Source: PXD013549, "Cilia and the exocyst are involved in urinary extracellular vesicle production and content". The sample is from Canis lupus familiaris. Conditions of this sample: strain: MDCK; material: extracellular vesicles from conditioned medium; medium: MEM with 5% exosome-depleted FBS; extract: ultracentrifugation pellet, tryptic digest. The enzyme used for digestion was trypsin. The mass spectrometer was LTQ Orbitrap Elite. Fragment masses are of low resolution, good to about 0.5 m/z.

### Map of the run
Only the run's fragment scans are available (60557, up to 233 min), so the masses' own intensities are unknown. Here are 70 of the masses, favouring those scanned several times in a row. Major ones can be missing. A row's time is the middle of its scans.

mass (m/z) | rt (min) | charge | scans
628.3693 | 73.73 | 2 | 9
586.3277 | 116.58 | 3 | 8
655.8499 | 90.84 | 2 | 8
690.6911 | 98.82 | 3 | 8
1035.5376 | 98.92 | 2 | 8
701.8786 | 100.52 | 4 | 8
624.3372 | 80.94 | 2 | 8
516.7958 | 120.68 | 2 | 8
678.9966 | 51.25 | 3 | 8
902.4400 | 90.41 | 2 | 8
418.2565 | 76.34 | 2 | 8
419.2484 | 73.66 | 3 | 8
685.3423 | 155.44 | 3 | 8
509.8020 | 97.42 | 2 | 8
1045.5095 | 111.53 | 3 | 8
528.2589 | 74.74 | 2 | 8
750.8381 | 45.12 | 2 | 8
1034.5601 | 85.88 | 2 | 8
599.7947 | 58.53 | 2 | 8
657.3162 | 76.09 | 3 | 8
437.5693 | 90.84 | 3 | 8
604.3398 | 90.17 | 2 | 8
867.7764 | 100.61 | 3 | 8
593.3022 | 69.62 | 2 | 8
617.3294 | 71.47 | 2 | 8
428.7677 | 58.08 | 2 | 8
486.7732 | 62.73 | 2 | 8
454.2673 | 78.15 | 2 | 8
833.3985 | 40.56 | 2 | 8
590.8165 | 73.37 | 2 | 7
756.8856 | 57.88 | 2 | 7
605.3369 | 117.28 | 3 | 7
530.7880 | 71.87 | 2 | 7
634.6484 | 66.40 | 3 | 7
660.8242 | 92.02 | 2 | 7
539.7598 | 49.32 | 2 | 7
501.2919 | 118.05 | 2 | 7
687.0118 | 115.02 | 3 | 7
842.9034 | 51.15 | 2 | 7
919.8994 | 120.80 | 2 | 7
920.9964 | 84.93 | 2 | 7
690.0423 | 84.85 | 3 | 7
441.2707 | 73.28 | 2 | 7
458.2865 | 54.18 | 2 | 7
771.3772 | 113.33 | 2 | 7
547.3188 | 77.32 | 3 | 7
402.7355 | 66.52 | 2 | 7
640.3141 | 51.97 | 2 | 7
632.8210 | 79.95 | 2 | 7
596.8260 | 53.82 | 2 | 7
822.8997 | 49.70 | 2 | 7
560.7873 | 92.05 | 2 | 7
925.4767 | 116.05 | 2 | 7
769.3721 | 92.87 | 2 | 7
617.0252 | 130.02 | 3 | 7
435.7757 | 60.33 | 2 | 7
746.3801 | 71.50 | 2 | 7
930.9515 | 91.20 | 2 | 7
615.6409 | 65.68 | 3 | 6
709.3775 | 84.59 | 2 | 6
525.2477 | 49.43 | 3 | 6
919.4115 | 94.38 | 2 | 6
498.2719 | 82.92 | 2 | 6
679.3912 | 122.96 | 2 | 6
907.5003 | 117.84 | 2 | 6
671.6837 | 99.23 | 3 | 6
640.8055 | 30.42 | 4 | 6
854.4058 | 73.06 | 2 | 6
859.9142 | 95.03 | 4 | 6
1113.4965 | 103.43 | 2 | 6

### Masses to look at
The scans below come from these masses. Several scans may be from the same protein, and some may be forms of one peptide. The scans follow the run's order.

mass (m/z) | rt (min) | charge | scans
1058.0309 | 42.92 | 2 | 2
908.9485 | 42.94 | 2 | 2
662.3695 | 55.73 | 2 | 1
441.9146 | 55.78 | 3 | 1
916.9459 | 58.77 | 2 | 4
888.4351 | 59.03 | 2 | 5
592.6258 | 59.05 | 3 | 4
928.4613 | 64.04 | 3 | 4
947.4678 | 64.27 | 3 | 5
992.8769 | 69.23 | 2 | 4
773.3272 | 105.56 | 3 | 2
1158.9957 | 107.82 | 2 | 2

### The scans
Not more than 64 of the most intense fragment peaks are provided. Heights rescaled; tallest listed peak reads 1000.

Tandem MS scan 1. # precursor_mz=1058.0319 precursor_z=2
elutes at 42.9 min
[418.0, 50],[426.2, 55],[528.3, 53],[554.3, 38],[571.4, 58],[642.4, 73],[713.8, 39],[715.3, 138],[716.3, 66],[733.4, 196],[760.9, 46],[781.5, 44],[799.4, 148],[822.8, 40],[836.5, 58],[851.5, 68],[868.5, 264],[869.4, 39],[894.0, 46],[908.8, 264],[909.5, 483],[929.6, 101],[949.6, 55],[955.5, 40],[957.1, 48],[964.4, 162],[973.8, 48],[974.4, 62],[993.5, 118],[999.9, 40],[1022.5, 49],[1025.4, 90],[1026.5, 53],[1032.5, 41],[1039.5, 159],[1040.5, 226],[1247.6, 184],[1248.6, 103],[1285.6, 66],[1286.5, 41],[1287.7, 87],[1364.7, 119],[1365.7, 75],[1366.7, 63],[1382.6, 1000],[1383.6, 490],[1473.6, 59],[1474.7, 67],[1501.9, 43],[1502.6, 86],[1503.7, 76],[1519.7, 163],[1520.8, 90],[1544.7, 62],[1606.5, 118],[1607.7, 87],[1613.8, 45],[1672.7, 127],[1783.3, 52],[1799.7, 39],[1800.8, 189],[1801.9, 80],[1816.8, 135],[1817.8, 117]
Fragment assignments:
mz,ion
642.4,y6+
868.5,y8+ +PE
1285.6,y13+
1382.6,y14+ +P
1519.7,y15+ +H
1606.5,y16+ +S
1816.8,y18+ +PL
908.8,y18++
1022.5,y20++ +VQ
733.4,b7+
974.4,b10+ +PSG
1247.6,b13+ +SGE
1473.6,b15+ +PE
1544.7,b16+ +A
1672.7,b17+ +Q
1800.8,b18+ +Q
426.2,y4-NH3+
554.3,y5-NH3+
1502.6,y15-NH3+
1799.7,y18-NH3+
715.3,b7-H2O+
869.4,y8+ 13C
1248.6,b13+ 13C
1286.5,y13+ 13C
1383.6,y14+ 13C
1474.7,b15+ 13C
1503.7,y15-NH3+ 13C
1520.8,y15+ 13C
1607.7,y16+ 13C
1801.9,b18+ 13C
1817.8,y18+ 13C
Top hit: AVQPLSHPSGSGEPEAQQPAK, 0.99
From: Annexin (A0A8C0SH89)

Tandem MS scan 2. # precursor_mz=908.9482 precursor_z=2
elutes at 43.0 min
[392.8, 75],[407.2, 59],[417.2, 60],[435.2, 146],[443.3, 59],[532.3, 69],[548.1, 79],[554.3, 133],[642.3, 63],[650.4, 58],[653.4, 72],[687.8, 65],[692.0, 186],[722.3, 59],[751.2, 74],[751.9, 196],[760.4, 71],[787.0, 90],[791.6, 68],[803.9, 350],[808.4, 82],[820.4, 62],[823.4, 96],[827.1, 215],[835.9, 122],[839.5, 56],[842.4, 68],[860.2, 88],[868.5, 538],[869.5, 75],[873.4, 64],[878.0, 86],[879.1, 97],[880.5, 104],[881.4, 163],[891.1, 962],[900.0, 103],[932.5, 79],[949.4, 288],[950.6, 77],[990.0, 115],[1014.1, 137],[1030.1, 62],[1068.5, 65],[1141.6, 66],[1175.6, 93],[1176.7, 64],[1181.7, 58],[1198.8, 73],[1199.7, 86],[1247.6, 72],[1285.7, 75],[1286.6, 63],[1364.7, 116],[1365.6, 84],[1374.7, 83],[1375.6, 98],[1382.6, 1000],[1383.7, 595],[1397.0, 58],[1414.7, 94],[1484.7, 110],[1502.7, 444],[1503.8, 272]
Against scan 1, the neutral mass is about 298.17 Da lighter. The peaks in common include that scan's y6+, y8+, y13+ and y14+. Moved by the same mass: that scan's b7+ to 435.2 (b4+ here), b13+ to 949.4 (b10+ here), b15+ to 1175.6 (b12+ here), b17+ to 1374.7 (b14+ here), b18+ to 1502.7 (b15+ here).
Fragment assignments:
mz,ion
443.3,y4+
642.3,y6+ +AQ
868.5,y8+ +PE
1141.6,y11+ +SGE
1285.7,y13+ +SG
1382.6,y14+ +P
692.0,y14++
760.4,y15++ +H
803.9,y16++ +S
435.2,b4+
532.3,b5+ +P
820.4,b9+
949.4,b10+ +E
1175.6,b12+ +PE
1374.7,b14+ +AQ
687.8,b14++
1502.7,b15+ +Q
835.9,b17++ +PA
554.3,y5-NH3+
1364.7,y14-H2O+
417.2,b4-H2O+
1484.7,b15-H2O+
407.2,a4+
900.0,precursor-H2O++
869.5,y8+ 13C
950.6,b10+ 13C
1176.7,b12+ 13C
1286.6,y13+ 13C
1383.7,y14+ 13C
1503.8,b15+ 13C
Top hit: PLSHPSGSGEPEAQQPAK, 0.99
From: Annexin (A0A8C0SH89)

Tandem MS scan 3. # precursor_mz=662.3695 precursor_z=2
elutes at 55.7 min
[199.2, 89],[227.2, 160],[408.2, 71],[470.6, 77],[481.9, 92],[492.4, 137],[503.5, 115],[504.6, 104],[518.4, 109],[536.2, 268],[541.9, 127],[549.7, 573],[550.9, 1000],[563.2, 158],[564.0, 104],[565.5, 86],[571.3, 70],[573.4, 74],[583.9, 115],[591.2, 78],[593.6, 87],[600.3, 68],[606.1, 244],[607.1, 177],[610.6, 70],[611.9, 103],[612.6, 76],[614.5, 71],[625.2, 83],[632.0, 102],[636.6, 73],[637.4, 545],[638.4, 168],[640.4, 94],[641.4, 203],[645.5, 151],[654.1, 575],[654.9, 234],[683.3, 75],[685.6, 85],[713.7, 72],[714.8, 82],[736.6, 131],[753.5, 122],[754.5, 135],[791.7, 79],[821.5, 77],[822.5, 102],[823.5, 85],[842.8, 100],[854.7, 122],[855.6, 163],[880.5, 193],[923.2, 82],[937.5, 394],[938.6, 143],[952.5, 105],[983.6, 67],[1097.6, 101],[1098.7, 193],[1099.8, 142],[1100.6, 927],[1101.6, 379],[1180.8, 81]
Fragment assignments:
mz,ion
503.5,y4+
640.4,y5+ +H
753.5,y6+ +L
854.7,y7+ +T
983.6,y8+ +E
492.4,y8++
1097.6,y9+ +N
549.7,y9++
606.1,y10++ +L
227.2,b2+ +IL
571.3,b5+ +NET
821.5,b7+ +LH
199.2,a2+
Top hit: ILNETLHENIK, 0.99
From: Tetraspanin (TSPAN8, A0A8C0S7T2)

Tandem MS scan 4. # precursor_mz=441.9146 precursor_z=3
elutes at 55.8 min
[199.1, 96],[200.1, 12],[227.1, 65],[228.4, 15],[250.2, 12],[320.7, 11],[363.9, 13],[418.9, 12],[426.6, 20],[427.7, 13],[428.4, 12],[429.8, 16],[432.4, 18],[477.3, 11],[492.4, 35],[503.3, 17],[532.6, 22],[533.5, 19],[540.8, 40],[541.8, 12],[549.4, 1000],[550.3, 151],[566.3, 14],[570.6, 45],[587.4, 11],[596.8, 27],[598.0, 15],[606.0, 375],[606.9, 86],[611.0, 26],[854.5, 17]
Same neutral mass as scan 3, at another charge and at about the same time. Recurring here: that scan's b2+, y8++, y9++ and y10++.
Fragment assignments:
mz,ion
492.4,y8++
549.4,y9++ +N
606.0,y10++ +L
227.1,b2+ +IL
596.8,y10-H2O++
199.1,a2+
Top hit: ILNETLHENIK, 0.99
From: Tetraspanin (TSPAN8, A0A8C0S7T2)

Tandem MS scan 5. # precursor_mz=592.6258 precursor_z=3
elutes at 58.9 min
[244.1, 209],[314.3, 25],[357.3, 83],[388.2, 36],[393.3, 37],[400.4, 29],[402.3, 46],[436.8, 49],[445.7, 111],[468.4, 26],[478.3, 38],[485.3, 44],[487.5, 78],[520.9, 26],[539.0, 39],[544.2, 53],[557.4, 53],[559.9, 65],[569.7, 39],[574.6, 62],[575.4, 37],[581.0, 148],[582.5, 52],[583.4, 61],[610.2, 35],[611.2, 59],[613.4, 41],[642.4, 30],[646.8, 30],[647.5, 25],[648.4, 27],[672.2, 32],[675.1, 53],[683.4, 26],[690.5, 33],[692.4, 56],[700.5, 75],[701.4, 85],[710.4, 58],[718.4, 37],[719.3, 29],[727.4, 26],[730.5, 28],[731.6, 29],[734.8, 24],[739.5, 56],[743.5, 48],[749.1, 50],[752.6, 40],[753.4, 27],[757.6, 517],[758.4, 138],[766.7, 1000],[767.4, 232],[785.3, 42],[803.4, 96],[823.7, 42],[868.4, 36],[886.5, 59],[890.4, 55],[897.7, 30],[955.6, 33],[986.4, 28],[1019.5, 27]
Fragment assignments:
mz,ion
244.1,y2+ +PK
357.3,y3+ +L
485.3,y4+ +Q
613.4,y5+ +Q
700.5,y6+ +S
757.6,y7+ +G
886.5,y8+ +E
803.4,b7+
890.4,b8+ +S
445.7,b8++
1019.5,b9+ +E
710.4,b13++
766.7,b14++ +L
683.4,y6-NH3+
701.4,b13-H2O++
758.4,y7+ 13C
Top hit: HSQSYSLSEGSQQLPK, 0.99
From: Annexin (A0A8C0SH89)

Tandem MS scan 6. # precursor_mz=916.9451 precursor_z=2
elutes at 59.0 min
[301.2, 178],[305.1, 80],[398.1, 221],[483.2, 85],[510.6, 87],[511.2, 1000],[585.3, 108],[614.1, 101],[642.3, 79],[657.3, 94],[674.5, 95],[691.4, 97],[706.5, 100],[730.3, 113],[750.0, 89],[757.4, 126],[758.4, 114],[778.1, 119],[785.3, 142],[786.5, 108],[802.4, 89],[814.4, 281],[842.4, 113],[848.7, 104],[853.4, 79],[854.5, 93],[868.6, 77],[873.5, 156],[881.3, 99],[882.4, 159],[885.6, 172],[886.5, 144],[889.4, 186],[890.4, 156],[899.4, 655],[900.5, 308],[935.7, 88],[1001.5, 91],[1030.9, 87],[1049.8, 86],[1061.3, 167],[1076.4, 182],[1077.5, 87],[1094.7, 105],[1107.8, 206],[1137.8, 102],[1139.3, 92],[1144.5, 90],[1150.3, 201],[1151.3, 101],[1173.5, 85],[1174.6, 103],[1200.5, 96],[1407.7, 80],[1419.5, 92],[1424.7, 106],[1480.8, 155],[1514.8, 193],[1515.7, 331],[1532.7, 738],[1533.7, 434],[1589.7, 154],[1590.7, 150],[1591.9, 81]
Fragment assignments: no assignments
Top hit: none found

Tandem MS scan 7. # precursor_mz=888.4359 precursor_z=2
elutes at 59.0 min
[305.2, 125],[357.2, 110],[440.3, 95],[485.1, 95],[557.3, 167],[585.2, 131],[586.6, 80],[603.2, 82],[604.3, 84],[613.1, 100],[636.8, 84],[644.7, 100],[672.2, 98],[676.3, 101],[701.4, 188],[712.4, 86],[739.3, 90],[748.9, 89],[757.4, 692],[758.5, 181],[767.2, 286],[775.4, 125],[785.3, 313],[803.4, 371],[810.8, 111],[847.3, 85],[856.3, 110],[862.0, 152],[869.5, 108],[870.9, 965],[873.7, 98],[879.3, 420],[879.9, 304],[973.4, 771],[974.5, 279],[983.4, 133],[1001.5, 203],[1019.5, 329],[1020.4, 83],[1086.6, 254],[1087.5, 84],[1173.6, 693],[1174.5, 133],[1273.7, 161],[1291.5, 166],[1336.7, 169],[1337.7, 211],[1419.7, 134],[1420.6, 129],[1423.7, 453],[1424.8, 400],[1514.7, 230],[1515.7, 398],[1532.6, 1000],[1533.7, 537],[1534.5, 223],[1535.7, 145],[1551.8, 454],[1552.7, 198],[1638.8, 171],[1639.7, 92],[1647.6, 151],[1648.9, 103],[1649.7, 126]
Same neutral mass as scan 5, at another charge and at about the same time. Recurring here: that scan's b7+, b9+, y3+ and y7+.
Fragment assignments:
mz,ion
357.2,y3+ +LPK
757.4,y7+
973.4,y9+ +SE
1086.6,y10+ +L
1173.6,y11+ +S
1336.7,y12+ +Y
1423.7,y13+ +S
712.4,y13++
1551.8,y14+ +Q
1638.8,y15+ +S
440.3,b4+
603.2,b5+ +Y
803.4,b7+ +SL
1019.5,b9+ +SE
1291.5,b12+ +GSQ
1419.7,b13+ +Q
1532.6,b14+ +L
869.5,y8-NH3+
585.2,b5-H2O+
672.2,b6-H2O+
1001.5,b9-H2O+
1514.7,b14-H2O+
1515.7,b14-NH3+
775.4,a7+
879.3,precursor-H2O++
758.5,y7+ 13C
974.5,y9+ 13C
1020.4,b9+ 13C
1087.5,y10+ 13C
1174.5,y11+ 13C
1420.6,b13+ 13C
1424.8,y13+ 13C
1533.7,b14+ 13C
1552.7,y14+ 13C
1639.7,y15+ 13C
Top hit: HSQSYSLSEGSQQLPK, 0.99
From: Annexin (A0A8C0SH89)

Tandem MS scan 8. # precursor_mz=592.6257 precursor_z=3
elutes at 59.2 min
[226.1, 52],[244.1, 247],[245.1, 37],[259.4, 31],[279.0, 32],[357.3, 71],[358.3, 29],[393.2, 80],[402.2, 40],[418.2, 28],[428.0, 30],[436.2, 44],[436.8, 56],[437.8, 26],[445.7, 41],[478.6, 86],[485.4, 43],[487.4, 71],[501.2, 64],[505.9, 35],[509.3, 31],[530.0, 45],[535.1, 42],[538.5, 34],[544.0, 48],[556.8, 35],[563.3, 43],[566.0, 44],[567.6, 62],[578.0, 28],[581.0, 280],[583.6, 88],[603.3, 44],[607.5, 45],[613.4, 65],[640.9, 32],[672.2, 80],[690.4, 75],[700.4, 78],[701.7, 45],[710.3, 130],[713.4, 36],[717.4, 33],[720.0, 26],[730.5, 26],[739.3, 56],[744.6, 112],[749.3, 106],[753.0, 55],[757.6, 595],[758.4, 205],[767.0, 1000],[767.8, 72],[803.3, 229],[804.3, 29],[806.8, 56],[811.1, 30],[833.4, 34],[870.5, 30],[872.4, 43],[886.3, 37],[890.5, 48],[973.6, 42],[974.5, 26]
The same precursor as scan 5 and at about the same time. Shared peaks include that scan's b13++, b14++, y2+, y3+, y4+, y5+, y6+ and y7+.
Fragment assignments:
mz,ion
244.1,y2+ +PK
357.3,y3+ +L
485.4,y4+ +Q
613.4,y5+ +Q
700.4,y6+ +S
757.6,y7+ +G
973.6,y9+ +SE
487.4,y9++
603.3,b5+
690.4,b6+ +S
803.3,b7+ +L
890.5,b8+ +S
445.7,b8++
710.3,b13++
767.0,b14++ +L
226.1,y2-H2O+
672.2,b6-H2O+
393.2,b7-H2O++
872.4,b8-H2O+
804.3,b7+ 13C
974.5,y9+ 13C
Top hit: HSQSYSLSEGSQQLPK, 0.99
From: Annexin (A0A8C0SH89)

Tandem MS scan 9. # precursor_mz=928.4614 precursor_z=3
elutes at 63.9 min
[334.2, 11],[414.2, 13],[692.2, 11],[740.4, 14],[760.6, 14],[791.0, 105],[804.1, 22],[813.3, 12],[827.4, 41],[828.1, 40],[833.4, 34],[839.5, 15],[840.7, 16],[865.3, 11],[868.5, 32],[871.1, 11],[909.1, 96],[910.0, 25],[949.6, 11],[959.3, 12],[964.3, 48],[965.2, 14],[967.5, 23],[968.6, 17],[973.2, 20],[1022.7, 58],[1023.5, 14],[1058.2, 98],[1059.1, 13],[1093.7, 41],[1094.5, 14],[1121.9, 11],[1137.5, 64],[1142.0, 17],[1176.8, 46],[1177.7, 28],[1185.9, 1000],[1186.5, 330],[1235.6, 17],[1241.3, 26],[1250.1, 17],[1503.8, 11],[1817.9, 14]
Relative to scan 1, the neutral mass is about 668.31 Da heavier. The peaks in common include that scan's y8+, y18++ and y20++.
Fragment assignments:
mz,ion
868.5,y8+
804.1,y16++
909.1,y18++ +PL
973.2,y19++ +Q
1022.7,y20++ +V
1058.2,y21++ +A
1093.7,y22++ +A
1137.5,y23++ +S
1185.9,y24++ +P
791.0,y24+++
833.4,y25+++ +Q
967.5,b10+
1176.8,y24-H2O++
968.6,b10+ 13C
Top hit: GDIQPSAAVQPLSHPSGSGEPEAQQPAK, 0.99
From: Annexin (A0A8C0SH89)

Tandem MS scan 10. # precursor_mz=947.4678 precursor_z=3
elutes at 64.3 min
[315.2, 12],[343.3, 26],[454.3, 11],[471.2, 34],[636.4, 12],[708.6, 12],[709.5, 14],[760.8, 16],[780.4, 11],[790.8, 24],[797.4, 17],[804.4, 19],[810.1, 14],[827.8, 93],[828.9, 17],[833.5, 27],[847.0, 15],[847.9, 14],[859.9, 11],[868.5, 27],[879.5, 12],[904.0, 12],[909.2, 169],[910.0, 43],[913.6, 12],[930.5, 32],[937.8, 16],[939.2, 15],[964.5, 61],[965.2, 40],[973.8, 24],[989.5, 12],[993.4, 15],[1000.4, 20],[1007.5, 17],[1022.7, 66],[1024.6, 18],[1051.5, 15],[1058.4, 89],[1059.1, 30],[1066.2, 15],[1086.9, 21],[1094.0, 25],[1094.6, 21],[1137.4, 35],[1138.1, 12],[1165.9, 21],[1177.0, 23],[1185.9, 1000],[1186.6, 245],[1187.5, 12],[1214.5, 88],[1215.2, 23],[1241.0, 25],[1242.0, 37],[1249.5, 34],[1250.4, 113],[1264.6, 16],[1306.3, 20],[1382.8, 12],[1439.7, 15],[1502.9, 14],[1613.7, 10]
Fragment assignments:
mz,ion
868.5,y8+
909.2,y18++
1022.7,y20++ +VQ
1058.4,y21++ +A
1094.0,y22++ +A
1137.4,y23++ +S
1185.9,y24++ +P
1249.5,y25++ +Q
1306.3,y26++ +I
343.3,b3+ +[Carbamidomethyl]-GDI
471.2,b4+ +Q
827.8,y25-H2O+++ or y25-NH3+++
Top hit: [Carbamidomethyl]-GDIQPSAAVQPLSHPSGSGEPEAQQPAK, 0.30 / GD[Carbamidomethyl]IQPSAAVQPLSHPSGSGEPEAQQPAK, 0.10
From: Annexin (A0A8C0SH89), if the peptide is right

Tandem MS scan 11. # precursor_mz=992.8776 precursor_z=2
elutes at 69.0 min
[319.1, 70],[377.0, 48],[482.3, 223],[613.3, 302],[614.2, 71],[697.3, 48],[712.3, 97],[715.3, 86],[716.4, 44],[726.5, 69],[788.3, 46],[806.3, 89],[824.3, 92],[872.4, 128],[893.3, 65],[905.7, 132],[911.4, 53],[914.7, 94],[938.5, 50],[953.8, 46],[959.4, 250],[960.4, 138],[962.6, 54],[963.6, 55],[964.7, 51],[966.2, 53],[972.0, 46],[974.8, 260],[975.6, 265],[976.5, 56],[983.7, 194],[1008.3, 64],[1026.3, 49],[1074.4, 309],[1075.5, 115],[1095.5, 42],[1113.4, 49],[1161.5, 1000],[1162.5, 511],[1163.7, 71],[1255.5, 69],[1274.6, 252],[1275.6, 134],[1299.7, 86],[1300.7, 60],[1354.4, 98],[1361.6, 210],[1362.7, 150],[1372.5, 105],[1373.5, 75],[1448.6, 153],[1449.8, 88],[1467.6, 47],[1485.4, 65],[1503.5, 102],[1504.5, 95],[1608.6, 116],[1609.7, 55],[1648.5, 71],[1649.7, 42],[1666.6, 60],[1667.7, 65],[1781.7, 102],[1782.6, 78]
Fragment assignments:
mz,ion
319.1,y3+ +DGK
482.3,y4+ +Y
613.3,y5+ +M
712.3,y6+ +V
872.4,y7+ +C[Carbamidomethyl]
959.4,y8+ +S
1074.4,y9+ +D
1161.5,y10+ +S
1274.6,y11+ +L
1361.6,y12+ +S
1448.6,y13+ +S
1608.6,y14+ +C[Carbamidomethyl]
377.0,b3+ +SC[Carbamidomethyl]E
824.3,b7+
911.4,b8+ +S
1026.3,b9+ +D
1113.4,b10+ +S
1372.5,b12+ +C[Carbamidomethyl]V
1503.5,b13+ +M
1666.6,b14+ +Y
1781.7,b15+ +D
806.3,b7-H2O+
893.3,b8-H2O+
1008.3,b9-H2O+
1095.5,b10-H2O+
1255.5,b11-H2O+
1354.4,b12-H2O+
1485.4,b13-H2O+
1648.5,b14-H2O+
983.7,precursor-H2O++
614.2,y5+ 13C
960.4,y8+ 13C
1075.5,y9+ 13C
1162.5,y10+ 13C
1275.6,y11+ 13C
1362.7,y12+ 13C
1373.5,b12+ 13C
1449.8,y13+ 13C
1504.5,b13+ 13C
1609.7,y14+ 13C
1649.7,b14-H2O+ 13C
1667.7,b14+ 13C
1782.6,b15+ 13C
Top hit: SC[Carbamidomethyl]EC[Carbamidomethyl]SSLSDSC[Carbamidomethyl]VMYDGK, 0.99
From: Tetraspanin (TSPAN8, A0A8C0S7T2)

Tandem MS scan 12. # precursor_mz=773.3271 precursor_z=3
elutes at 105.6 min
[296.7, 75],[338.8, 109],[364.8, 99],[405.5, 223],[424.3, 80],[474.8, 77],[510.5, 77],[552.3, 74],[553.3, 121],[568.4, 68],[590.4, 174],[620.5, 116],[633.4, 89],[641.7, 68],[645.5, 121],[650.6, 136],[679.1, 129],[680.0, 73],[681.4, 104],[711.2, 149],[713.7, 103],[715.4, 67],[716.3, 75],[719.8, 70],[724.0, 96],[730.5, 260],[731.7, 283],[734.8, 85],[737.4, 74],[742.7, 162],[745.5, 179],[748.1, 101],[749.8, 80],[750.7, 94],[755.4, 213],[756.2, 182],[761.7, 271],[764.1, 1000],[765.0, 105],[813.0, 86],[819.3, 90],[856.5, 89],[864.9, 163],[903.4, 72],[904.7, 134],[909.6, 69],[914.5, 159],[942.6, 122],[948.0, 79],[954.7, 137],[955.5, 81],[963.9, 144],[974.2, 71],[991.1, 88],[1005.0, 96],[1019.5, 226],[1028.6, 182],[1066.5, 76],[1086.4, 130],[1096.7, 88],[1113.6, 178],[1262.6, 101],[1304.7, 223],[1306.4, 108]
Fragment assignments:
mz,ion
424.3,y3+ +NYK
553.3,y4+ +E
681.4,y5+ +Q
942.6,y7+ +NF
1113.6,y9+ +GN
650.6,y10++ +W
864.9,y15++
914.5,y16++ +V
590.4,b5+
1019.5,b10+
510.5,b10++
1262.6,b12+ +WG
948.0,b17++
1005.0,b18++ +N
Top hit: C[Carbamidomethyl]C[Carbamidomethyl]GLVN[Deamidated]GAADWGNNFQENYK, 0.75
From: Tetraspanin (TSPAN8, A0A8C0S7T2), if the peptide is right

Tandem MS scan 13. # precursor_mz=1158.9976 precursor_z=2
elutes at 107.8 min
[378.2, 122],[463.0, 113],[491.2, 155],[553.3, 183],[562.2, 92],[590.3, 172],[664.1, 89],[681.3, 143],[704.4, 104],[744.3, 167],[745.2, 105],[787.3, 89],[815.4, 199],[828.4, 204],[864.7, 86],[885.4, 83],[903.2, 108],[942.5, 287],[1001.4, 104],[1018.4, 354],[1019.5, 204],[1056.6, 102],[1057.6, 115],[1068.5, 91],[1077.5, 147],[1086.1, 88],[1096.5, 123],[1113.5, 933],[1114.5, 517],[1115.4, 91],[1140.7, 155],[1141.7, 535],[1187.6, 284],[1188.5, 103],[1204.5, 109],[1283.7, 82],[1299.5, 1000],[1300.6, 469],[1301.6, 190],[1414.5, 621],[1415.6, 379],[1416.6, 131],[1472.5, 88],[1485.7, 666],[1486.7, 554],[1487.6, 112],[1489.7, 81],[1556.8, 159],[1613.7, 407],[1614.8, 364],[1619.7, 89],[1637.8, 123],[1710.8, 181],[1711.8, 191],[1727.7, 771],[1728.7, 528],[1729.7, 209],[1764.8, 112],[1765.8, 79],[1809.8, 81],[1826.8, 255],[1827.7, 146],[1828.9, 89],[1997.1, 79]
Fragment assignments:
mz,ion
553.3,y4+
681.3,y5+ +Q
828.4,y6+ +F
942.5,y7+ +N
1056.6,y8+ +N
1113.5,y9+ +G
1299.5,y10+ +W
1414.5,y11+ +D
1485.7,y12+ +A
1556.8,y13+ +A
1613.7,y14+ +G
1727.7,y15+ +N
864.7,y15++
1826.8,y16+ +V
1997.1,y18+ +GL
378.2,b3+ +C[Carbamidomethyl]C[Carbamidomethyl]G
491.2,b4+ +L
590.3,b5+ +V
704.4,b6+ +N
1018.4,b10+
1204.5,b11+ +W
1489.7,b14+ +GNN
1764.8,b16+ +FQ
1096.5,y9-NH3+
1710.8,y15-NH3+
1809.8,y16-NH3+
744.3,b7-NH3+
815.4,b8-NH3+
885.4,b9-H2O+
1001.4,b10-NH3+
1187.6,b11-NH3+
1472.5,b14-NH3+
1619.7,b15-NH3+
562.2,a5+
745.2,b7-NH3+ 13C
1019.5,b10+ 13C
1114.5,y9+ 13C
1188.5,b11-NH3+ 13C
1300.6,y10+ 13C
1415.6,y11+ 13C
1486.7,y12+ 13C
1614.8,y14+ 13C
1711.8,y15-NH3+ 13C
1728.7,y15+ 13C
1765.8,b16+ 13C
1827.7,y16+ 13C
Top hit: C[Carbamidomethyl]C[Carbamidomethyl]GLVNGAADWGNNFQENYK, 0.99
From: Tetraspanin (TSPAN8, A0A8C0S7T2)

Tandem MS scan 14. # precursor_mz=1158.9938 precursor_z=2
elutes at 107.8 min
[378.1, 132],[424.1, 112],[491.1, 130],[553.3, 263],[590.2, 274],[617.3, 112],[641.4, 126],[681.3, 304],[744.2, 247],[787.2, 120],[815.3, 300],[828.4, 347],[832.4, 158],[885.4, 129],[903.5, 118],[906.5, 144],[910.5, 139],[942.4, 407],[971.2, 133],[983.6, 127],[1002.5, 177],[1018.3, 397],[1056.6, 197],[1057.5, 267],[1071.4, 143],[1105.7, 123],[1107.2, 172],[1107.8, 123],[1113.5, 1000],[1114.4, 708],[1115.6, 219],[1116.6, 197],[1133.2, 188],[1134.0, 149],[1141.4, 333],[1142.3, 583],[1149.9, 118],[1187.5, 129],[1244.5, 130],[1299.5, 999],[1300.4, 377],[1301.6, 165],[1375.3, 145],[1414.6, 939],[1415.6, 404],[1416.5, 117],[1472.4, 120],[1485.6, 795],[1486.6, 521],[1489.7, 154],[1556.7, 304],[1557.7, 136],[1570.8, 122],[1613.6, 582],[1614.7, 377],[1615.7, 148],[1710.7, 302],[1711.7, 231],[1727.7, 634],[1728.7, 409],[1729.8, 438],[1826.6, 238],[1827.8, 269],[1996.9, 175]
Same precursor as scan 13 and at about the same time. Recurring here: scan 13's y10+, y11+, y12+, y13+, y14+, y15+, y16+ and y18+.
Fragment assignments:
mz,ion
424.1,y3+ +NYK
553.3,y4+ +E
681.3,y5+ +Q
828.4,y6+ +F
942.4,y7+ +N
1056.6,y8+ +N
1113.5,y9+ +G
1299.5,y10+ +W
1414.6,y11+ +D
1485.6,y12+ +A
1556.7,y13+ +A
1613.6,y14+ +G
1727.7,y15+ +N
1826.6,y16+ +V
1996.9,y18+ +GL
378.1,b3+ +C[Carbamidomethyl]C[Carbamidomethyl]G
491.1,b4+ +L
590.2,b5+ +V
832.4,b8+ +NGA
903.5,b9+ +A
1018.3,b10+ +D
641.4,y10-H2O++
1710.7,y15-NH3+
744.2,b7-NH3+
815.3,b8-NH3+
885.4,b9-H2O+
1244.5,b12-NH3+
1149.9,precursor-H2O++
1114.4,y9+ 13C
1300.4,y10+ 13C
1415.6,y11+ 13C
1486.6,y12+ 13C
1557.7,y13+ 13C
1614.7,y14+ 13C
1711.7,y15-NH3+ 13C
1728.7,y15+ 13C
1827.8,y16+ 13C
Top hit: C[Carbamidomethyl]C[Carbamidomethyl]GLVNGAADWGNNFQENYK, 0.99
From: Tetraspanin (TSPAN8, A0A8C0S7T2)

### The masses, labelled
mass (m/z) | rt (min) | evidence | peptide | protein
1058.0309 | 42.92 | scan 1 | AVQPLSHPSGSGEPEAQQPAK | Annexin (A0A8C0SH89)
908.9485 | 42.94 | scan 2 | PLSHPSGSGEPEAQQPAK | Annexin (A0A8C0SH89)
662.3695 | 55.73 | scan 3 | ILNETLHENIK | TSPAN8
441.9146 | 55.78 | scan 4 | ILNETLHENIK | TSPAN8
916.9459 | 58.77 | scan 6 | no label | -
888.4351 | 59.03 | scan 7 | HSQSYSLSEGSQQLPK | Annexin (A0A8C0SH89)
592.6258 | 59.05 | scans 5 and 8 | HSQSYSLSEGSQQLPK | Annexin (A0A8C0SH89)
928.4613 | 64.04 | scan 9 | GDIQPSAAVQPLSHPSGSGEPEAQQPAK | Annexin (A0A8C0SH89)
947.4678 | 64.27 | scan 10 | [Carbamidomethyl]-GDIQPSAAVQPLSHPSGSGEPEAQQPAK (only a guess) | Annexin (A0A8C0SH89), if the peptide is right
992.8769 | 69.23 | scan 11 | SC[Carbamidomethyl]EC[Carbamidomethyl]SSLSDSC[Carbamidomethyl]VMYDGK | TSPAN8
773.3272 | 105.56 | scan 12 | C[Carbamidomethyl]C[Carbamidomethyl]GLVN[Deamidated]GAADWGNNFQENYK (uncertain) | TSPAN8, if the peptide is right
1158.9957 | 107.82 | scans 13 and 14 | C[Carbamidomethyl]C[Carbamidomethyl]GLVNGAADWGNNFQENYK | TSPAN8

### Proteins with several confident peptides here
- Scans 1, 2, 5, 7, 8 and 9: 4 peptides of Annexin (A0A8C0SH89). These scans cover residues 5-48 of its 356 residues. Scan 10 may belong here too.
- Scans 3, 4, 11, 13 and 14: 3 peptides of Tetraspanin (TSPAN8, A0A8C0S7T2). These scans cover residues 116-126 and 151-187 of its 237 residues. Scan 12 may belong here too.